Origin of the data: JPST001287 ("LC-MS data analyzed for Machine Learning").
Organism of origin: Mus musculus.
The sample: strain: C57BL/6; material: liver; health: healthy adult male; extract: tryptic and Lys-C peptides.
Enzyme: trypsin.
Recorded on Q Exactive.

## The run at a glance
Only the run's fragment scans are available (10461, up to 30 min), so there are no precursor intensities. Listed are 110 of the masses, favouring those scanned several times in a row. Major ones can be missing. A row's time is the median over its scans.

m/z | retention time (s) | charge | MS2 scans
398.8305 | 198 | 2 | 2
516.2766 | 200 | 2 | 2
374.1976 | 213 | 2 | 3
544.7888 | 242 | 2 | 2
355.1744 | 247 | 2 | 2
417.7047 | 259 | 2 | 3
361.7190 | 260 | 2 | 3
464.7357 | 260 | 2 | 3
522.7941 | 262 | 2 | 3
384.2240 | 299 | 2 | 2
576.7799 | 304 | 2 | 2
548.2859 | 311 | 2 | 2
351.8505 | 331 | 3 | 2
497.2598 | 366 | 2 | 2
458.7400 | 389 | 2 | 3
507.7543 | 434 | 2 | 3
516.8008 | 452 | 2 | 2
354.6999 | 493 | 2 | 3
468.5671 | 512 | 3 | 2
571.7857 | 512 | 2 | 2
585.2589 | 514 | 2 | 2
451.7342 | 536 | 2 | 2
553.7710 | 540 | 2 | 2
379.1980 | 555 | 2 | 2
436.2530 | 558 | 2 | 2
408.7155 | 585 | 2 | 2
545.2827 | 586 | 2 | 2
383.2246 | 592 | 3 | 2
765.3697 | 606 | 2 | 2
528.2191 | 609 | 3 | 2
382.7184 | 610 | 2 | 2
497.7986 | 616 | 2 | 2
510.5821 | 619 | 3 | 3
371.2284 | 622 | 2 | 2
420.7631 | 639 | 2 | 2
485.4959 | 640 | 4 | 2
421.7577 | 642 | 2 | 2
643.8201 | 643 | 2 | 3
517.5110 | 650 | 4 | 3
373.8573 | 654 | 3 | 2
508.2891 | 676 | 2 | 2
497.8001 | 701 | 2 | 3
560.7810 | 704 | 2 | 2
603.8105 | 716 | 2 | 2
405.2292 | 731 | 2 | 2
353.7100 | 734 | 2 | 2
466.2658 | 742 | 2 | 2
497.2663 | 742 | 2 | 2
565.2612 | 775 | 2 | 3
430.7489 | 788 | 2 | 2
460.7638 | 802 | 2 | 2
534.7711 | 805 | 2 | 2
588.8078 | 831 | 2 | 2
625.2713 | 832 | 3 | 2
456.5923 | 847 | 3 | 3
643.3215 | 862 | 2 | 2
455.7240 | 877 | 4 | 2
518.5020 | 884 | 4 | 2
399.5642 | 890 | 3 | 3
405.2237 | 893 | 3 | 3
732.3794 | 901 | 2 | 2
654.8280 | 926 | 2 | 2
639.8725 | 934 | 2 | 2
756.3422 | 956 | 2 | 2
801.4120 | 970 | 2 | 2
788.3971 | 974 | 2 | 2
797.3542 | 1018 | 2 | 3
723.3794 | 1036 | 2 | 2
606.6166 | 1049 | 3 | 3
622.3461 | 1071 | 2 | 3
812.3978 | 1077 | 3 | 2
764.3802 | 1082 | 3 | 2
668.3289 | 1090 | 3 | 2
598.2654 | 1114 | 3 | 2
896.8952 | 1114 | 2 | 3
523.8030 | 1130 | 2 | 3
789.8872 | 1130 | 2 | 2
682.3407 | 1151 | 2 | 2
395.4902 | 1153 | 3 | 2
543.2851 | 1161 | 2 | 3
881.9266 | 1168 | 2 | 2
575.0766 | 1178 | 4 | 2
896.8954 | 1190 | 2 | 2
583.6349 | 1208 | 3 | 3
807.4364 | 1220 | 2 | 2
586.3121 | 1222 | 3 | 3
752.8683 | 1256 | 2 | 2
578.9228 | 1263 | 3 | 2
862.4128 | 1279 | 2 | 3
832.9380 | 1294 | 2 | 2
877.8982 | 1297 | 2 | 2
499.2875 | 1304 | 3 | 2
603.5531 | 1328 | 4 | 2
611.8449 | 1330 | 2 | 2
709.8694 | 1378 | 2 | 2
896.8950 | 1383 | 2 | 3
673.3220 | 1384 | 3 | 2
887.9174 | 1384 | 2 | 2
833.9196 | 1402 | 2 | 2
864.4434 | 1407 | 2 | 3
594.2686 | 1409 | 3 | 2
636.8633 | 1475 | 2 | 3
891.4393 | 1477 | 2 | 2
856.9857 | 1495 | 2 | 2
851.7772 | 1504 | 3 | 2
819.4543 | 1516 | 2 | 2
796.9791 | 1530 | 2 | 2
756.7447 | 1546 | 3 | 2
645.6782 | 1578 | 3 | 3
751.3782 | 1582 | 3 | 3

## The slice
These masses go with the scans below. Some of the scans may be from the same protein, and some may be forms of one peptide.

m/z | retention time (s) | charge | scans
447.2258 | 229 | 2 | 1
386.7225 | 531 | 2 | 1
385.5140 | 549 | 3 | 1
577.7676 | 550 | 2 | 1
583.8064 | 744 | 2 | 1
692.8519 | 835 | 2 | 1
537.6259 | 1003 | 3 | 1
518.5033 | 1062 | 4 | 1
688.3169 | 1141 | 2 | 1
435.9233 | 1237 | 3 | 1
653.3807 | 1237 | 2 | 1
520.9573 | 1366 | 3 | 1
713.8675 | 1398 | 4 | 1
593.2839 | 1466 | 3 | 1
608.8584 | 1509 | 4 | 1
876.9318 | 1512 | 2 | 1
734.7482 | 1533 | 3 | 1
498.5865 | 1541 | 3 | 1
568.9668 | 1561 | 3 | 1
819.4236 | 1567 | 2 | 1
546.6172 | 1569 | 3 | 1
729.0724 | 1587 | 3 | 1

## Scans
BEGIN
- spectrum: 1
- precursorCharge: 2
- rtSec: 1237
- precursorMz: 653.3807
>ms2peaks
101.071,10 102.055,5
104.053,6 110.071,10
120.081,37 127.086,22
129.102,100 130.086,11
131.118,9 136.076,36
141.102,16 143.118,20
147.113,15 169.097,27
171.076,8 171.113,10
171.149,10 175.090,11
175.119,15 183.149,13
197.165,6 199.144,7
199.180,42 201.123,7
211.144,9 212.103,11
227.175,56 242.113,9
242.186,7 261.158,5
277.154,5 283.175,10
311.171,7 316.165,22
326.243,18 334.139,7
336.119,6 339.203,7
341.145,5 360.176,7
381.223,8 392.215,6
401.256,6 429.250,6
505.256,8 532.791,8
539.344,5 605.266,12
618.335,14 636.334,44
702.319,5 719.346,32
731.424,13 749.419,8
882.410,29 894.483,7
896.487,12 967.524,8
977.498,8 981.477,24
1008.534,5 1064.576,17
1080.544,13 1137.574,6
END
Possible sequences:
#1 KIPAFLPFSTGK [99%]
From: Cytochrome P450 2A12 (Cyp2a12, P56593)
Peak identities: 120.081: imm. F; 129.102: y_1-H2O; 130.086: y_1-NH3; 147.113: y_1; 242.186: b_2; 316.165: int. PAF; 392.215: y_4; 429.250: int. IPAF; 532.791: y_10^2+; 636.334: y_6; 749.419: y_7; 896.487: y_8; 967.524: y_9; 1064.576: y_10

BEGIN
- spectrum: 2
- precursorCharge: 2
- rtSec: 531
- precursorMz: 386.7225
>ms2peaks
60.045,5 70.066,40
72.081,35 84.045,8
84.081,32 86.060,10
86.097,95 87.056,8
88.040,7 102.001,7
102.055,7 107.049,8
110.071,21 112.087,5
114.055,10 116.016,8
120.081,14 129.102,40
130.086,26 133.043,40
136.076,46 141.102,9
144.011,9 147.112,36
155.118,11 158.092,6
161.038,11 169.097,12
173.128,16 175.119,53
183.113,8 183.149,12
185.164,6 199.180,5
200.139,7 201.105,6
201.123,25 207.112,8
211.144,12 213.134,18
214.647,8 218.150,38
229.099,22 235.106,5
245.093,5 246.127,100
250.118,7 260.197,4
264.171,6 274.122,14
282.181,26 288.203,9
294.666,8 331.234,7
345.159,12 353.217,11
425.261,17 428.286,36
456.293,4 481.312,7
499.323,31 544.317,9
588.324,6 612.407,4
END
Possible sequences:
#1 LAC(cam)APIK [50%]
#2 LC(cam)AAPIK [10%]
#3 PLAAC(cam)IK [10%]
From: Olfactory receptor (Or52e4, Q8VF06), if the peptide is right
Peak identities for the first candidate: 70.066: imm. P; 84.081: imm. K-NH3; 86.097: imm. L/I; 129.102: y_1-H2O; 130.086: y_1-NH3; 133.043: imm. C(cam); 147.112: y_1; 214.647: y_4^2+; 260.197: y_2; 282.181: int. API; 345.159: b_3; 428.286: y_4

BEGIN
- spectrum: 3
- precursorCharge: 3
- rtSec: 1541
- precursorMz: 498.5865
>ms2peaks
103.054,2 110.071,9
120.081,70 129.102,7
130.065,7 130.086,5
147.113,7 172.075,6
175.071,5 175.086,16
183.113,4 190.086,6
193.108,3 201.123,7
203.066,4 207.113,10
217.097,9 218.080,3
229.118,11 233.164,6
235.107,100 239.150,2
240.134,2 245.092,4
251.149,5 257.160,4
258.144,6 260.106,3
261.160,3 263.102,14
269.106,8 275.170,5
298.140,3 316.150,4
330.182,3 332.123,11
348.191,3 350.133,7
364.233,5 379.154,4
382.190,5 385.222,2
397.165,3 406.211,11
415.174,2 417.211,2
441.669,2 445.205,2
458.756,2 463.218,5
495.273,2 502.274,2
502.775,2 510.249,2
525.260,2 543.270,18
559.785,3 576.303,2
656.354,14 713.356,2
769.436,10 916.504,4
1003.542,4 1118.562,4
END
Possible sequences:
#1 DFIDSFLIHMQK [99%]
From: Cytochrome P450 2A12 (Cyp2a12, P56593)
Peak identities: 110.071: imm. H; 120.081: imm. F; 129.102: y_1-H2O; 130.086: y_1-NH3; 147.113: y_1; 175.071: int. DS-CO; 201.123: int. ID-CO; 203.066: int. DS; 229.118: int. ID; 233.164: int. FI-CO; 235.107: a_2; 245.092: b_2-H2O; 251.149: int. IH; 257.160: y_2-H2O; 258.144: y_2-NH3; 260.106: int. MQ; 261.160: int. FI; 263.102: b_2; 269.106: int. HM; 275.170: y_2; 298.140: int. IDS-H2O; 316.150: int. IDS; 332.123: int. DSF-H2O; 348.191: a_3; 350.133: int. DSF; 364.233: int. LIH; 382.190: int. IHM; 385.222: y_6^2+; 397.165: int. HMQ; 406.211: y_3; 458.756: y_7^2+; 463.218: int. FIDS; 495.273: int. LIHM; 502.274: y_8^2+; 502.775: y_8^2+ M+1; 510.249: int. IHMQ; 525.260: y_4-H2O; 543.270: y_4; 559.785: y_9^2+; 656.354: y_5; 769.436: y_6; 916.504: y_7; 1003.542: y_8; 1118.562: y_9

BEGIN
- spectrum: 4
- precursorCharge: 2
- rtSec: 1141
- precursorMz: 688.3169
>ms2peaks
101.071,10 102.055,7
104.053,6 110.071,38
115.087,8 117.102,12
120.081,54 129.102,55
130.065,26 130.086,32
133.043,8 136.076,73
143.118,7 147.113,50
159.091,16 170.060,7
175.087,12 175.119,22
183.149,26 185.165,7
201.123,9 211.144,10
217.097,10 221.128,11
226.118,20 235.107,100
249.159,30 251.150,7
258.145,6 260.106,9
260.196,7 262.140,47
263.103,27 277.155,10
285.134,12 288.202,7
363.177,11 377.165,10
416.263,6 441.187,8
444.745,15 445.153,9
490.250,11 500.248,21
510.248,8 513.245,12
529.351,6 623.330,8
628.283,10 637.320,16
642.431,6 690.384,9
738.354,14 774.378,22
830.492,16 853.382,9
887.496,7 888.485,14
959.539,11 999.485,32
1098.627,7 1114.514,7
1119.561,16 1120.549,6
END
Possible sequences:
#1 DFNPQHFLDDK [99%]
From: Cytochrome P450 2A12 (Cyp2a12, P56593)
Peak identities: 101.071: imm. Q; 110.071: imm. H; 120.081: imm. F; 129.102: y_1-H2O; 130.086: y_1-NH3; 147.113: y_1; 226.118: int. PQ; 235.107: a_2; 262.140: y_2; 263.103: b_2; 285.134: int. HF; 363.177: int. PQH; 377.165: y_3; 490.250: y_4; 500.248: y_8^2+; 510.248: int. PQHF; 513.245: int. HFLD; 623.330: int. PQHFL; 637.320: y_5; 738.354: int. PQHFLD; 774.378: y_6

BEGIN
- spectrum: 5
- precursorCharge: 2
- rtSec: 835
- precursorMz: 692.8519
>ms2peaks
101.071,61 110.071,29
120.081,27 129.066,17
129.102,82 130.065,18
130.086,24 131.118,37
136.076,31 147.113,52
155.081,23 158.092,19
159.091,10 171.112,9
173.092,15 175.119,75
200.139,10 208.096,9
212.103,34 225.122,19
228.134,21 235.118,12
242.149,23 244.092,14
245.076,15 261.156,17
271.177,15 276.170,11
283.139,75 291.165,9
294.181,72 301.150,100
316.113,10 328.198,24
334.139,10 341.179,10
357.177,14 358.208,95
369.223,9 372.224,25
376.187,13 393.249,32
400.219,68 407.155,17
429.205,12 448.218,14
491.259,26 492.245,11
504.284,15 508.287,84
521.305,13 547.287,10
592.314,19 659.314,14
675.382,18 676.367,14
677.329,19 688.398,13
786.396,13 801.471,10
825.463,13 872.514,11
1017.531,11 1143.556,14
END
Possible sequences:
#1 LQDEIDEALPNK [99%]
From: Cytochrome P450 3A11 (Cyp3a11, Q64459)
Peak identities: 101.071: imm. Q; 129.102: y_1-H2O; 130.086: y_1-NH3; 147.113: y_1; 225.122: b_2-NH3; 242.149: b_2; 261.156: y_2; 341.179: y_3-NH3; 357.177: b_3; 358.208: y_3; 786.396: y_7; 1143.556: y_10

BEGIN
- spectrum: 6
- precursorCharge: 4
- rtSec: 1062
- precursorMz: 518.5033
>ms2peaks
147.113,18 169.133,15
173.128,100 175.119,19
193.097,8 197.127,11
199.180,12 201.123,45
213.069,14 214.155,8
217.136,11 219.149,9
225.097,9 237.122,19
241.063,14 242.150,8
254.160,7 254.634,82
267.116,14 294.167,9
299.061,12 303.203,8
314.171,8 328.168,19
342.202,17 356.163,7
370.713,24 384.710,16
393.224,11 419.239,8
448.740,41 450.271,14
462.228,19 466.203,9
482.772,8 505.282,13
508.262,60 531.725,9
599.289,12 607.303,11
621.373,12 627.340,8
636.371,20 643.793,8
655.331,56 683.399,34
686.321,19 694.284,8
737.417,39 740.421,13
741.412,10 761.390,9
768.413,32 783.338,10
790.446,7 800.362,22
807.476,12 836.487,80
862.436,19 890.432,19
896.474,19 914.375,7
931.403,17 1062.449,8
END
Possible sequences:
#1 HRVDFLQLMMNSHNNSK [99%]
From: Cytochrome P450 3A11 (Cyp3a11, Q64459)
Peak identities: 147.113: y_1; 214.155: int. LQ-CO; 225.097: int. SH; 242.150: int. LQ; 254.634: b_4^2+; 294.167: b_2; 328.168: b_5^2+; 384.710: b_6^2+; 448.740: b_7^2+; 462.228: y_4; 466.203: y_8^2+; 505.282: b_8^2+; 508.262: b_4; 531.725: y_9^2+; 599.289: y_5; 655.331: b_5; 686.321: y_6; 740.421: a_6; 768.413: b_6; 783.338: y_7-NH3; 800.362: y_7; 896.474: b_7; 914.375: y_8-NH3; 931.403: y_8; 1062.449: y_9

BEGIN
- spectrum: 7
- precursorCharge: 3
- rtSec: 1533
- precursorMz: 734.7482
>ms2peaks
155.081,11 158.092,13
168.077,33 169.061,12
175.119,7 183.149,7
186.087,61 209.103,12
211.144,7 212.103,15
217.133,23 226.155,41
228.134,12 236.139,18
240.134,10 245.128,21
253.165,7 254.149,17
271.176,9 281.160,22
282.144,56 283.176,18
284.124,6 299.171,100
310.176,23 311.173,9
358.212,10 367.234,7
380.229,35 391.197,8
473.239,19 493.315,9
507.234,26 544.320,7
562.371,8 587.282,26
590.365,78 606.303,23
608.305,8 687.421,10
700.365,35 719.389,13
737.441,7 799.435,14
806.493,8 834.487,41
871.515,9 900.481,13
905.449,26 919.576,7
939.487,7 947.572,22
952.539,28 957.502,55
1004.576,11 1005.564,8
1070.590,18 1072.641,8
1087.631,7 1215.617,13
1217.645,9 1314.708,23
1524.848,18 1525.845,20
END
Possible sequences:
#1 QGIPGPKPLPFLGTVLNYYK [99%]
From: Cytochrome P450 3A11 (Cyp3a11, Q64459) (or a close relative)
Peak identities: 155.081: int. PG; 158.092: a_2; 168.077: b_2-H2O; 169.061: b_2-NH3; 183.149: int. IP-CO; 186.087: b_2; 211.144: int. IP; 217.133: int. PF-CO; 226.155: int. PK; 228.134: int. LN; 245.128: int. PF; 271.176: a_3; 281.160: b_3-H2O; 282.144: b_3-NH3; 283.176: int. GPK; 299.171: b_3; 310.176: y_2; 358.212: int. LPF; 380.229: int. PGPK; 391.197: int. LNY; 473.239: y_3; 587.282: y_4; 590.365: int. PGPKPL; 700.365: y_5; 799.435: y_6; 900.481: y_7; 939.487: y_8-H2O; 952.539: y_17^2+; 957.502: y_8; 1070.590: y_9; 1217.645: y_10; 1314.708: y_11; 1524.848: y_13; 1525.845: y_13 M+1

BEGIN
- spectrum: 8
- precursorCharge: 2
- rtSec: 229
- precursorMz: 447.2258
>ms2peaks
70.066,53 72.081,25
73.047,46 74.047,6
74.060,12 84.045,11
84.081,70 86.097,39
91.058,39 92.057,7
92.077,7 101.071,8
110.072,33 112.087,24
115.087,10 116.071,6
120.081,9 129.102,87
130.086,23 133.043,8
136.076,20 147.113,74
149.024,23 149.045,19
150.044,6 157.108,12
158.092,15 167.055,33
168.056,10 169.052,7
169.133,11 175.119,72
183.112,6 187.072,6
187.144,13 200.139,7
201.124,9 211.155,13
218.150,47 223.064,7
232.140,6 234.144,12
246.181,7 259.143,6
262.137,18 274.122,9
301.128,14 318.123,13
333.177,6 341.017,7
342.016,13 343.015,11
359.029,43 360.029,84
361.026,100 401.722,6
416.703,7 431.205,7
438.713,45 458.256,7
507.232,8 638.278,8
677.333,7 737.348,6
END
Possible sequences:
#1 RVMAC(cam)TR [90%]
From: Mitochondrial amidoxime-reducing component 1 (Mtarc1, Q9CW42)
Peak identities: 72.081: imm. V; 74.060: imm. T; 112.087: imm. R-NH3; 133.043: imm. C(cam); 157.108: y_1-H2O; 158.092: y_1-NH3; 175.119: y_1; 259.143: y_2-NH3; 438.713: precursor-NH3^2+; 458.256: b_4; 507.232: y_4; 638.278: y_5; 737.348: y_6

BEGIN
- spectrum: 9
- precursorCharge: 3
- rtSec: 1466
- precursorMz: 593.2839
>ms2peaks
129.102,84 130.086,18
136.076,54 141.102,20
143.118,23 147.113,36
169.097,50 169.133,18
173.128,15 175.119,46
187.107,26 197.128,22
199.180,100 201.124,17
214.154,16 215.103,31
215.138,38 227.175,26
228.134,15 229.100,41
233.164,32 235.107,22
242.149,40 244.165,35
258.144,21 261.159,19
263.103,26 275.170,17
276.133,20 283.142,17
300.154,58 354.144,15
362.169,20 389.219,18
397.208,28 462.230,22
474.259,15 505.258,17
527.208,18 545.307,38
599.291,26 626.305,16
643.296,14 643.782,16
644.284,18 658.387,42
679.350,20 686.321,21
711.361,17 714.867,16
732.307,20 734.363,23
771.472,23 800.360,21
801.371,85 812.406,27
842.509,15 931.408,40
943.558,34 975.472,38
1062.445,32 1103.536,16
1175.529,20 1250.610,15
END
Against scan 6, the neutral mass is about 293.15 Da lighter. Recurring here: scan 6's y_1, y_4, y_5, y_6, y_7, y_8 and y_9. Moved by the same mass: that scan's b_4 to 215.103 (b_2 here), b_5 to 362.169 (b_3 here).
Possible sequences:
#1 VDFLQLMMNSHNNSK [99%]
From: Cytochrome P450 3A11 (Cyp3a11, Q64459)
Peak identities: 129.102: y_1-H2O; 130.086: y_1-NH3; 147.113: y_1; 187.107: a_2; 215.103: b_2; 362.169: b_3; 389.219: int. FLQ; 462.230: y_4; 599.291: y_5; 643.296: y_11-H2O^2+; 643.782: y_11-NH3^2+; 644.284: y_11-NH3^2+ M+1; 686.321: y_6; 800.360: y_7; 931.408: y_8; 1062.445: y_9; 1175.529: y_10
Probably mixed in: IIADIFQYTAQHMPK/3 at m/z 592.64, with 227.175: b_2; 244.165: y_2; 711.361: y_6; 812.406: y_7; 975.472: y_8; 1103.536: y_9

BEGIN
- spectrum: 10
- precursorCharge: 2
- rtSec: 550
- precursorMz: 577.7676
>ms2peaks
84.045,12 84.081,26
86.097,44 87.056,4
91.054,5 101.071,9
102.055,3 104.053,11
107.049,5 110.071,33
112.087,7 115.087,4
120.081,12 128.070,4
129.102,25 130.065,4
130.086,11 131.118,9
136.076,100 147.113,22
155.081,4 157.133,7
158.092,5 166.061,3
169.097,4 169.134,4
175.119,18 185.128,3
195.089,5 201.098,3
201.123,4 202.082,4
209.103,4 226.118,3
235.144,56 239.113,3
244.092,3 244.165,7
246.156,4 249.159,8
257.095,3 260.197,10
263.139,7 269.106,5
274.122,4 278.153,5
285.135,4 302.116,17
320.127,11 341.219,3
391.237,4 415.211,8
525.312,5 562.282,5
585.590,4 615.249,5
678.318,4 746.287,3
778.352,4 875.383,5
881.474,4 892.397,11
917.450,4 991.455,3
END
Possible sequences:
#1 YVNSEFHMK [99%]
From: Cytochrome P450 2A12 (Cyp2a12, P56593)
Peak identities: 84.045: imm. E-H2O; 84.081: imm. K-NH3; 87.056: imm. N; 102.055: imm. E; 104.053: imm. M; 110.071: imm. H; 120.081: imm. F; 129.102: y_1-H2O; 130.086: y_1-NH3; 136.076: imm. Y; 147.113: y_1; 202.082: int. NS; 235.144: a_2; 263.139: b_2; 269.106: int. HM; 278.153: y_2; 285.135: int. FH; 415.211: y_3; 562.282: y_4; 778.352: y_6; 892.397: y_7

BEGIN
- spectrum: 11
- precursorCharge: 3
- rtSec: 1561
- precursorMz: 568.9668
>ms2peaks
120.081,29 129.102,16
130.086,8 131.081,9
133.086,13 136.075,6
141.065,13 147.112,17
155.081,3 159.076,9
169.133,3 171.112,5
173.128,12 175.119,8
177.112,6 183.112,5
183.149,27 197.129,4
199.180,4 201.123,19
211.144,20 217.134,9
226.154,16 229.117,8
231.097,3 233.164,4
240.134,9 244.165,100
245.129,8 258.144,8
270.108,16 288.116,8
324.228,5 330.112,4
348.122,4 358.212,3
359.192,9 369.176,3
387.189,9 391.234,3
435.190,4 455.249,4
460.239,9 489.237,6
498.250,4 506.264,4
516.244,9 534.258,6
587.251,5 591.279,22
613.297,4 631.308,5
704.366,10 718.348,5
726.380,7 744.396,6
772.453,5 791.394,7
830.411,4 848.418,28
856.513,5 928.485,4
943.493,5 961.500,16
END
Possible sequences:
#1 GTEVFPILGSLMTDPK [99%]
From: Cytochrome P450 2A12 (Cyp2a12, P56593)
Peak identities: 120.081: imm. F; 129.102: y_1-H2O; 130.086: y_1-NH3; 131.081: a_2; 141.065: b_2-H2O; 147.112: y_1; 159.076: b_2; 171.112: int. LG; 173.128: int. SL-CO; 183.112: int. SL-H2O; 183.149: int. PI-CO; 201.123: int. SL; 211.144: int. PI; 217.134: int. FP-CO; 226.154: y_2-H2O; 229.117: int. EV; 231.097: int. TE; 240.134: int. LGS-H2O; 244.165: y_2; 245.129: int. FP; 258.144: int. LGS; 270.108: b_3-H2O; 288.116: b_3; 324.228: int. PIL; 330.112: int. MTD-H2O; 348.122: int. MTD; 358.212: int. FPI; 359.192: y_3; 369.176: b_4-H2O; 387.189: b_4; 460.239: y_4; 516.244: b_5-H2O; 534.258: b_5; 591.279: y_5; 613.297: b_6-H2O; 631.308: b_6; 704.366: y_6; 726.380: b_7-H2O; 744.396: b_7; 791.394: y_7; 830.411: y_8-H2O; 848.418: y_8; 943.493: y_9-H2O; 961.500: y_9

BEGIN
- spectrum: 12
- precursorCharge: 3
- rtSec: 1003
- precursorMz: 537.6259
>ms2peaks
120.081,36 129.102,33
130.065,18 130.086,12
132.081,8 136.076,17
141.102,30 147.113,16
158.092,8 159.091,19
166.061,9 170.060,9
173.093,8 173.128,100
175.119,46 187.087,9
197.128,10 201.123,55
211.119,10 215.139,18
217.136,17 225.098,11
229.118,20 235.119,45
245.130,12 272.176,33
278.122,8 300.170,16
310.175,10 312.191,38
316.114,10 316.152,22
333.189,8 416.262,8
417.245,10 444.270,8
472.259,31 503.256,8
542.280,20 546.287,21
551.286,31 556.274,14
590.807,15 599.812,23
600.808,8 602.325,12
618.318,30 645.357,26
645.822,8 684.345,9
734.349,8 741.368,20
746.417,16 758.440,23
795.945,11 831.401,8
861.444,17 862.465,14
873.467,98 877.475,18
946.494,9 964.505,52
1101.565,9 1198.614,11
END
Possible sequences:
#1 IWIPHSSSSSLLQR [99%]
From: 6-phosphofructo-2-kinase/fructose-2,6-bisphosphatase 1 (Pfkfb1, P70266)
Peak identities: 158.092: y_1-NH3; 159.091: imm. W; 175.119: y_1; 272.176: a_2; 300.170: b_2; 416.262: y_3; 542.280: y_10-H2O^2+; 551.286: y_10^2+; 590.807: y_11-H2O^2+; 599.812: y_11^2+; 877.475: y_8; 946.494: y_9-H2O; 964.505: y_9; 1101.565: y_10; 1198.614: y_11
Probably mixed in: ARPFPDGLAEDIDKGEVSAR/4 at m/z 536.52, with 333.189: y_3; 618.318: y_6; 684.345: b_6; 741.368: b_7; 746.417: y_7; 861.444: y_8

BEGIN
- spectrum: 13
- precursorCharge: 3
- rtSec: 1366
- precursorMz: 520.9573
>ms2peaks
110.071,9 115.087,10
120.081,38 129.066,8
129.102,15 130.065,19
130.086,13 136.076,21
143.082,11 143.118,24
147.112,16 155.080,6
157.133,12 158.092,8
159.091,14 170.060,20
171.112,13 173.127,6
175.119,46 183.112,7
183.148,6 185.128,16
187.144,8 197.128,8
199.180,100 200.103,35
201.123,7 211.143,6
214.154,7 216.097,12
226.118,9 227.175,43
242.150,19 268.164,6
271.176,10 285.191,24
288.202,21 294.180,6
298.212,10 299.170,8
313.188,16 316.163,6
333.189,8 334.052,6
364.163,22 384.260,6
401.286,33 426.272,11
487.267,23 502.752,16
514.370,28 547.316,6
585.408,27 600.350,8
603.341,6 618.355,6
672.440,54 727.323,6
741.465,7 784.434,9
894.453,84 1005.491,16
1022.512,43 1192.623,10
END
Possible sequences:
#1 LLAAGLQC(cys)SALLLR [90%]
From: Cysteine sulfinic acid decarboxylase (Csad, Q9DBE0)
Peak identities: 115.087: int. AA-CO; 129.066: int. AG; 143.082: int. AA; 143.118: int. GL-CO; 157.133: int. LA-CO; 158.092: y_1-NH3; 171.112: int. GL; 175.119: y_1; 185.128: int. LA; 199.180: a_2; 200.103: int. AAG; 214.154: int. LQ-CO; 227.175: b_2; 242.150: int. LQ; 271.176: y_2-NH3; 288.202: y_2; 298.212: b_3; 299.170: int. GLQ; 313.188: int. LAAG; 384.260: y_3-NH3; 401.286: y_3; 426.272: b_5; 502.752: y_8-H2O^2+; 514.370: y_4; 585.408: y_5; 672.440: y_6; 894.453: y_7; 1005.491: y_8-NH3; 1022.512: y_8; 1192.623: y_10

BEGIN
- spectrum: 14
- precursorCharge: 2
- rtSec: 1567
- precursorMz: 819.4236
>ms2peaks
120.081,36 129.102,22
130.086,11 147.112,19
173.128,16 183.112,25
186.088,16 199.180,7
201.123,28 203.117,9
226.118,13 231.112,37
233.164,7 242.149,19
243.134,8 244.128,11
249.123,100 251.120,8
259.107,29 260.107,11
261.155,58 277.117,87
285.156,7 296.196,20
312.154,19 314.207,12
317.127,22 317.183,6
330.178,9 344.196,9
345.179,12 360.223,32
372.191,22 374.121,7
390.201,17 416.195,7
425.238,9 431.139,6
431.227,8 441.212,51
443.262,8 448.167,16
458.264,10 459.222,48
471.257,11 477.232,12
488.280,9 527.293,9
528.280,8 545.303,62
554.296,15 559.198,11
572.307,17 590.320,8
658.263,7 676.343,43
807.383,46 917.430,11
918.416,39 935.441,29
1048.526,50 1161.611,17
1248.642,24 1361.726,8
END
Possible sequences:
#1 EFLSLLQMMGQVNK [99%]
From: Cytochrome P450 2A12 (Cyp2a12, P56593)
Peak identities: 120.081: imm. F; 129.102: y_1-H2O; 130.086: y_1-NH3; 147.112: y_1; 173.128: int. LS-CO; 183.112: int. LS-H2O; 186.088: int. GQ; 201.123: int. LS; 242.149: int. LQ; 244.128: y_2-NH3; 249.123: a_2; 259.107: b_2-H2O; 260.107: int. QM; 261.155: y_2; 277.117: b_2; 285.156: int. GQV; 296.196: int. LSL-H2O; 314.207: int. LSL; 317.127: int. MGQ; 360.223: y_3; 372.191: b_3-H2O; 390.201: b_3; 416.195: int. MGQV; 448.167: int. QMMG; 459.222: b_4-H2O; 471.257: y_4-NH3; 477.232: b_4; 488.280: y_4; 528.280: y_5-NH3; 545.303: y_5; 572.307: b_5-H2O; 590.320: b_5; 676.343: y_6; 807.383: y_7; 918.416: y_8-NH3; 935.441: y_8; 1048.526: y_9; 1161.611: y_10; 1248.642: y_11; 1361.726: y_12

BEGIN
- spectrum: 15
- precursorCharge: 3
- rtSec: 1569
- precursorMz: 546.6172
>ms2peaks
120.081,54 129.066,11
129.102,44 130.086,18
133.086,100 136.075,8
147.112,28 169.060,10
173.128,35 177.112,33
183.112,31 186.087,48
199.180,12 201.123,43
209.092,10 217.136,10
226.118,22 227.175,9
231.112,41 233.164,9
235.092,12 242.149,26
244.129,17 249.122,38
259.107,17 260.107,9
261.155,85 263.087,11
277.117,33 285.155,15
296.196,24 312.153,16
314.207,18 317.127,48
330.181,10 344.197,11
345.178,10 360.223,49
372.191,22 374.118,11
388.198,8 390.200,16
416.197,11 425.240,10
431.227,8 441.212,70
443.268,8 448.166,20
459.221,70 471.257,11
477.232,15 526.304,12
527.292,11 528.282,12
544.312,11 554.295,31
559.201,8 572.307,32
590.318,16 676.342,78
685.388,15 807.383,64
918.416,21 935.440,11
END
Same neutral mass as scan 14, at another charge and at about the same time. Recurring here: that scan's b_4, b_5, y_1, y_2, y_3, y_6, y_7 and y_8.
Possible sequences:
#1 EFLSLLQMMGQVNK [99%]
From: Cytochrome P450 2A12 (Cyp2a12, P56593)
Peak identities: 120.081: imm. F; 129.102: y_1-H2O; 130.086: y_1-NH3; 147.112: y_1; 173.128: int. LS-CO; 183.112: int. LS-H2O; 186.087: int. GQ; 199.180: int. LL-CO; 201.123: int. LS; 227.175: int. LL; 235.092: int. MM-CO; 242.149: int. LQ; 244.129: y_2-NH3; 249.122: a_2; 259.107: b_2-H2O; 260.107: int. QM; 261.155: y_2; 263.087: int. MM; 277.117: b_2; 285.155: int. GQV; 296.196: int. LSL-H2O; 314.207: int. LSL; 317.127: int. MGQ; 360.223: y_3; 372.191: b_3-H2O; 390.200: b_3; 416.197: int. MGQV; 448.166: int. QMMG; 459.221: b_4-H2O; 471.257: y_4-NH3; 477.232: b_4; 572.307: b_5-H2O; 590.318: b_5; 676.342: y_6; 685.388: b_6-H2O; 807.383: y_7; 918.416: y_8-NH3; 935.440: y_8

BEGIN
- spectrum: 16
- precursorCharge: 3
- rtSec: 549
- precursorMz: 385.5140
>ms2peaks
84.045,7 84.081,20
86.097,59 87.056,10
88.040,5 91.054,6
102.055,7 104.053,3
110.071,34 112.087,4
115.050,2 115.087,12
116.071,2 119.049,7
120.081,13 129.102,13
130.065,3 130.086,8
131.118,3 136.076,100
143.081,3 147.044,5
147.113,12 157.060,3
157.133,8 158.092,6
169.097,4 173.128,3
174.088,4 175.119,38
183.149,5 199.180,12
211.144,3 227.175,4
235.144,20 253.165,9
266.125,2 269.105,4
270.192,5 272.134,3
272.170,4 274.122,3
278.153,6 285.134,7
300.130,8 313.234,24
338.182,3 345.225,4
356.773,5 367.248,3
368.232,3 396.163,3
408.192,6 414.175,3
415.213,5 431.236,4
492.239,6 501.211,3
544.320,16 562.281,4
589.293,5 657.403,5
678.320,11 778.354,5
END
The same neutral mass as scan 10, in a different charge state and at about the same time. Recurring here: that scan's y_1, y_2, y_3, y_4 and y_6.
Possible sequences:
#1 YVNSEFHMK [99%]
From: Cytochrome P450 2A12 (Cyp2a12, P56593)
Peak identities: 84.045: imm. E-H2O; 84.081: imm. K-NH3; 87.056: imm. N; 102.055: imm. E; 104.053: imm. M; 110.071: imm. H; 120.081: imm. F; 129.102: y_1-H2O; 130.086: y_1-NH3; 136.076: imm. Y; 147.113: y_1; 235.144: a_2; 278.153: y_2; 414.175: int. EFH; 415.213: y_3; 501.211: int. SEFH; 562.281: y_4; 778.354: y_6

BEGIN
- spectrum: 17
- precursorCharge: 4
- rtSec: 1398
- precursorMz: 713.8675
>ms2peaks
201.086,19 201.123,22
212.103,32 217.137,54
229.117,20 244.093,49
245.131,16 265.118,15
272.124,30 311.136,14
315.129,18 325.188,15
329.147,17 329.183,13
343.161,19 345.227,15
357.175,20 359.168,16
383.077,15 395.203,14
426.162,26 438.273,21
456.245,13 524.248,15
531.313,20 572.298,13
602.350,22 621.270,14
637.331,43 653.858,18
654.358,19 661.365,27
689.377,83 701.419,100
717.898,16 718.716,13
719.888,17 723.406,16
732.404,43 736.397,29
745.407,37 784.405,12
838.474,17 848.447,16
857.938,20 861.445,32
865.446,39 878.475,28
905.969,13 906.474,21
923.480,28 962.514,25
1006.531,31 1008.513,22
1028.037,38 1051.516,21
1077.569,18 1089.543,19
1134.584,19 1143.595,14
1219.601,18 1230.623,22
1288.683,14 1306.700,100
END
Possible sequences:
#1 AAEAGADLVMLDNFKPEELHPTAATLK [90%]
From: Nicotinate-nucleotide pyrophosphorylase [carboxylating] (Qprt, Q91X91)
Peak identities: 244.093: int. GAD; 272.124: b_3; 315.129: int. AGAD; 329.147: int. AEAG; 343.161: b_4; 357.175: int. GADL; 653.858: y_12^2+; 654.358: y_12^2+ M+1; 701.419: y_7; 717.898: y_13^2+; 718.716: y_19^3+; 838.474: y_8; 848.447: y_15^2+; 905.969: y_16^2+; 906.474: y_16^2+ M+1; 962.514: y_17^2+; 1028.037: y_18^2+; 1077.569: y_19^2+; 1288.683: y_12-H2O; 1306.700: y_12
Probably mixed in: PGGLLLGDEAPNFEANTTIGR/3 at m/z 714.70, with 212.103: b_3; 325.188: b_4; 345.227: y_3; 438.273: b_5; 661.365: y_6; 723.406: b_8; 732.404: y_7; 861.445: y_8; 923.480: b_10; 1008.513: y_9; 1134.584: b_12; 1219.601: y_11

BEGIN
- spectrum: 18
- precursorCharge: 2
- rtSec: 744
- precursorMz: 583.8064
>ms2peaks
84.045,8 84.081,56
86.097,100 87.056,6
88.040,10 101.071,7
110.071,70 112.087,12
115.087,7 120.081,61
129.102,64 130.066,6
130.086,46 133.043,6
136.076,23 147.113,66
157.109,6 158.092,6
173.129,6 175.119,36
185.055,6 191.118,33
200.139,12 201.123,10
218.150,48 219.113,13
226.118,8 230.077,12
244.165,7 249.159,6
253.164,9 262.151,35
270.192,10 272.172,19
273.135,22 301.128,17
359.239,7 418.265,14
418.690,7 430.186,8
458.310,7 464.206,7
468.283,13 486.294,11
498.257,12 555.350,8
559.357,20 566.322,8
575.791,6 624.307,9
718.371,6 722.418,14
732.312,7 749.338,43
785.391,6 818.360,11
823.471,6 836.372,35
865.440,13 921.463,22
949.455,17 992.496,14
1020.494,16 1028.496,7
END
Possible sequences:
#1 RFC(cam)LGDSLAK [90%]
From: Cytochrome P450 2A12 (Cyp2a12, P56593)
Peak identities: 84.081: imm. K-NH3; 86.097: imm. L/I; 88.040: imm. D; 112.087: imm. R-NH3; 120.081: imm. F; 129.102: y_1-H2O; 130.086: y_1-NH3; 133.043: imm. C(cam); 147.113: y_1; 200.139: y_2-H2O; 201.123: y_2-NH3; 218.150: y_2; 418.265: y_4; 418.690: b_7^2+; 464.206: b_3; 732.312: b_6-NH3; 749.338: b_6; 818.360: b_7-H2O; 836.372: b_7; 921.463: a_8; 949.455: b_8; 992.496: a_9; 1020.494: b_9

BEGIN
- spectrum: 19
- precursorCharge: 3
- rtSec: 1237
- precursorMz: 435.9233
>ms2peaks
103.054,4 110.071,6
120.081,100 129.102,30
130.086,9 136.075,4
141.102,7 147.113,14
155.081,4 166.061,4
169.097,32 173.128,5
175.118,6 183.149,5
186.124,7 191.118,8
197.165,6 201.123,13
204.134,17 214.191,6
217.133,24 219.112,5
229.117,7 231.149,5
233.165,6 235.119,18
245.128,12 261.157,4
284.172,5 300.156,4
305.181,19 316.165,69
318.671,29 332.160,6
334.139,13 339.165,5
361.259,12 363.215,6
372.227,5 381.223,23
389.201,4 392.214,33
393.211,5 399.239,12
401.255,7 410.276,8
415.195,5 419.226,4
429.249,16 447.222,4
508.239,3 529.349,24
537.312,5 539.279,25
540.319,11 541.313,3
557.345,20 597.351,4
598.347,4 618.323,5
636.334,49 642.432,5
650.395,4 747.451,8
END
The same neutral mass as scan 1, in a different charge state and at about the same time. Shared peaks include scan 1's y_1, y_4 and y_6.
Possible sequences:
#1 KIPAFLPFSTGK [99%]
From: Cytochrome P450 2A12 (Cyp2a12, P56593)
Peak identities: 120.081: imm. F; 129.102: y_1-H2O; 130.086: y_1-NH3; 141.102: int. PA-CO; 147.113: y_1; 169.097: int. PA; 186.124: y_2-H2O; 204.134: y_2; 214.191: a_2; 217.133: int. PF-CO; 233.165: int. FL-CO; 245.128: int. PF; 261.157: int. FL; 305.181: y_3; 316.165: int. PAF; 318.671: y_6^2+; 332.160: int. PFS; 392.214: y_4; 410.276: b_4; 429.249: int. IPAF; 529.349: a_5; 539.279: y_5; 540.319: b_5-NH3; 557.345: b_5; 618.323: y_6-H2O; 636.334: y_6
Probably mixed in: FADILPLGVPHK/3 at m/z 436.25, with 219.112: b_2; 284.172: y_2; 334.139: b_3; 381.223: y_3; 447.222: b_4; 537.312: y_5; 650.395: y_6; 747.451: y_7

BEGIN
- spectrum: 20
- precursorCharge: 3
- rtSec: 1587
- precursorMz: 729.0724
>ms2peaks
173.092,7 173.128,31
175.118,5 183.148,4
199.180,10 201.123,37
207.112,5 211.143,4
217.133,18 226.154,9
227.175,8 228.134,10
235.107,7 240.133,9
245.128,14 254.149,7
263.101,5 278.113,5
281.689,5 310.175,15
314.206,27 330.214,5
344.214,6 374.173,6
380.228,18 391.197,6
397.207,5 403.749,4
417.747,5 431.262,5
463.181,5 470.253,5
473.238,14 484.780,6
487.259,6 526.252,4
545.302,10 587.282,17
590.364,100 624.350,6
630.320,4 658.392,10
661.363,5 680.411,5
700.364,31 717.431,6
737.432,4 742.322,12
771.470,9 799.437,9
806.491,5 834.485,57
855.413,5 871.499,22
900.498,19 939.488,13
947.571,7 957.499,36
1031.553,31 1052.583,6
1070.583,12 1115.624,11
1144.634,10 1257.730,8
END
Relative to scan 7, this peptide measures about 17.03 Da lighter. Recurring here: scan 7's y_2, y_3, y_4, y_5, y_6, y_8 and y_9.
Possible sequences:
#1 (pyro)-QGIPGPKPLPFLGTVLNYYK [99%]
From: Cytochrome P450 3A11 (Cyp3a11, Q64459) (or a close relative)
Peak identities: 254.149: a_3; 310.175: y_2; 314.206: int. TVL; 380.228: int. PGPK; 391.197: int. LNY; 470.253: y_8-H2O^2+; 473.238: y_3; 484.780: b_10^2+; 587.282: y_4; 590.364: int. PGPKPL; 661.363: b_7; 680.411: int. PKPLPF; 700.364: y_5; 799.437: y_6; 871.499: b_9; 939.488: y_8-H2O; 957.499: y_8; 1052.583: y_9-H2O; 1070.583: y_9; 1115.624: b_11

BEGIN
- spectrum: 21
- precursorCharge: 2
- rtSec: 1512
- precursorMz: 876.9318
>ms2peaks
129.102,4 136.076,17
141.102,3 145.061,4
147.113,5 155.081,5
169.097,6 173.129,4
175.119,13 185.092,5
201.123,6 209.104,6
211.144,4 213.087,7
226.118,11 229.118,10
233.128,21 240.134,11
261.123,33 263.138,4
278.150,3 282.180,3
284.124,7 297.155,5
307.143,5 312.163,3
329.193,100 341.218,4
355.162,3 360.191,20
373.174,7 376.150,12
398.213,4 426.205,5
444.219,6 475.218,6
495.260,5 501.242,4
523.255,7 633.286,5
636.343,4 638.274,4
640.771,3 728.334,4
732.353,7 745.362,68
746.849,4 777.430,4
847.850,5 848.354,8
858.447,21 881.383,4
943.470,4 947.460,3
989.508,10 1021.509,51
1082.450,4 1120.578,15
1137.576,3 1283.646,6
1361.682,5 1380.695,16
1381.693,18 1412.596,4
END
Possible sequences:
#1 GSIDPYVYLPFGN(deam)GPR [99%]
From: Cytochrome P450 3A11 (Cyp3a11, Q64459) (or a close relative)
Peak identities: 136.076: imm. Y; 145.061: b_2; 155.081: int. GP; 173.129: int. SI-CO; 175.119: y_1; 185.092: int. DP-CO; 201.123: int. SI; 211.144: int. LP; 213.087: int. DP; 229.118: int. ID; 233.128: int. PY-CO; 240.134: b_3-H2O; 261.123: int. PY; 263.138: int. YV; 312.163: y_3-NH3; 329.193: y_3; 355.162: b_4-H2O; 360.191: int. PYV; 373.174: b_4; 376.150: int. DPY; 426.205: int. YVY; 444.219: y_4; 475.218: int. DPYV; 501.242: y_5; 523.255: int. PYVY; 633.286: b_6; 636.343: int. PYVYL; 728.334: y_7-NH3; 732.353: b_7; 745.362: y_7; 858.447: y_8; 1021.509: y_9; 1120.578: y_10; 1283.646: y_11; 1380.695: y_12; 1381.693: y_12 M+1

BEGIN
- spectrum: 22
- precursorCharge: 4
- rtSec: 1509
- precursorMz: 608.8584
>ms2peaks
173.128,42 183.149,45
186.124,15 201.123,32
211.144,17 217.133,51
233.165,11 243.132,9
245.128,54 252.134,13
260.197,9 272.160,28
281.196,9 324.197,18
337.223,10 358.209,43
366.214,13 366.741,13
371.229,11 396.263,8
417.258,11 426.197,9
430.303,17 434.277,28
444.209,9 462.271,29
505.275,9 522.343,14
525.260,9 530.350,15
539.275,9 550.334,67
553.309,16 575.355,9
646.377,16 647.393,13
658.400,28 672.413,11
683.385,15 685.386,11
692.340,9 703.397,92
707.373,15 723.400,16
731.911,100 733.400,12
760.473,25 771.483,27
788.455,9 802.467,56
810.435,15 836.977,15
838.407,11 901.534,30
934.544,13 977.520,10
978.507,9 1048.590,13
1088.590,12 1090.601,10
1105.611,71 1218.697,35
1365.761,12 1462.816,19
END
Possible sequences:
#1 GKLPPGPIPLPFIGNYLQLNRK [99%]
From: Cytochrome P450 2A12 (Cyp2a12, P56593)
Peak identities: 183.149: int. LP-CO; 186.124: b_2; 211.144: int. LP; 217.133: int. PF-CO; 245.128: int. PF; 252.134: int. PPG; 281.196: b_3-H2O; 324.197: b_7^2+; 396.263: b_4; 417.258: y_3; 462.271: int. PPGPI; 522.343: a_6; 550.334: b_6; 553.309: y_9^2+; 575.355: int. PGPIPL; 647.393: b_7; 658.400: y_5; 683.385: y_11^2+; 692.340: int. PFIGNY; 723.400: y_12-NH3^2+; 731.911: y_12^2+; 760.473: b_8; 771.483: y_6; 788.455: y_13^2+; 836.977: y_14^2+; 934.544: y_7; 1048.590: y_8; 1088.590: y_9-NH3; 1105.611: y_9; 1218.697: y_10; 1365.761: y_11; 1462.816: y_12

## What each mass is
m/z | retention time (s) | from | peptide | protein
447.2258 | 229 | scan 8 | RVMAC(cam)TR | Mtarc1
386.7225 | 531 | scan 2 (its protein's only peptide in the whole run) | LAC(cam)APIK (only a guess) | Or52e4, if the peptide is right (rests on one peptide)
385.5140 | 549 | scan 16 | YVNSEFHMK | Cyp2a12
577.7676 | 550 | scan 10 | YVNSEFHMK | Cyp2a12
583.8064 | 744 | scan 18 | RFC(cam)LGDSLAK | Cyp2a12
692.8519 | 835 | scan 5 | LQDEIDEALPNK | Cyp3a11
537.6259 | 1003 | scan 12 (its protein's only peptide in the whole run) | IWIPHSSSSSLLQR | Pfkfb1 (rests on one peptide)
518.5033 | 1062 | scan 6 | HRVDFLQLMMNSHNNSK | Cyp3a11
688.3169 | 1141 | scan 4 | DFNPQHFLDDK | Cyp2a12
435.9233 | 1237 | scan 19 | KIPAFLPFSTGK | Cyp2a12
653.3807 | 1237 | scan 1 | KIPAFLPFSTGK | Cyp2a12
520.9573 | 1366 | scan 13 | LLAAGLQC(cys)SALLLR | Csad
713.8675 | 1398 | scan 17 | AAEAGADLVMLDNFKPEELHPTAATLK | Qprt
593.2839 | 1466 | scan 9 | VDFLQLMMNSHNNSK | Cyp3a11
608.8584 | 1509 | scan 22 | GKLPPGPIPLPFIGNYLQLNRK | Cyp2a12
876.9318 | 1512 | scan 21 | GSIDPYVYLPFGN(deam)GPR | Cyp3a11 (or a close relative)
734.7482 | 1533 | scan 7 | QGIPGPKPLPFLGTVLNYYK | Cyp3a11 (or a close relative)
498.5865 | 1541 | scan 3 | DFIDSFLIHMQK | Cyp2a12
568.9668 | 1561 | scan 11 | GTEVFPILGSLMTDPK | Cyp2a12
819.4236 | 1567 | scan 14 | EFLSLLQMMGQVNK | Cyp2a12
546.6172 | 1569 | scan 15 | EFLSLLQMMGQVNK | Cyp2a12
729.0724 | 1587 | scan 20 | (pyro)-QGIPGPKPLPFLGTVLNYYK | Cyp3a11 (or a close relative)

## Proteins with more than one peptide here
- Scans 1, 3, 4, 10, 11, 14, 15, 16, 18, 19 and 22: 8 peptides of Cytochrome P450 2A12 (Cyp2a12, P56593). These scans cover residues 30-51, 196-209, 265-276, 279-287, 386-401, 408-418 and 423-444 of its 492 residues.
- Scans 5, 6, 7, 9, 20 and 21: 5 peptides of Cytochrome P450 3A11 (Cyp3a11, Q64459). These scans cover residues 36-55, 267-283, 332-343 and 426-441 of its 504 residues. 2 of the peptides could also come from a close relative.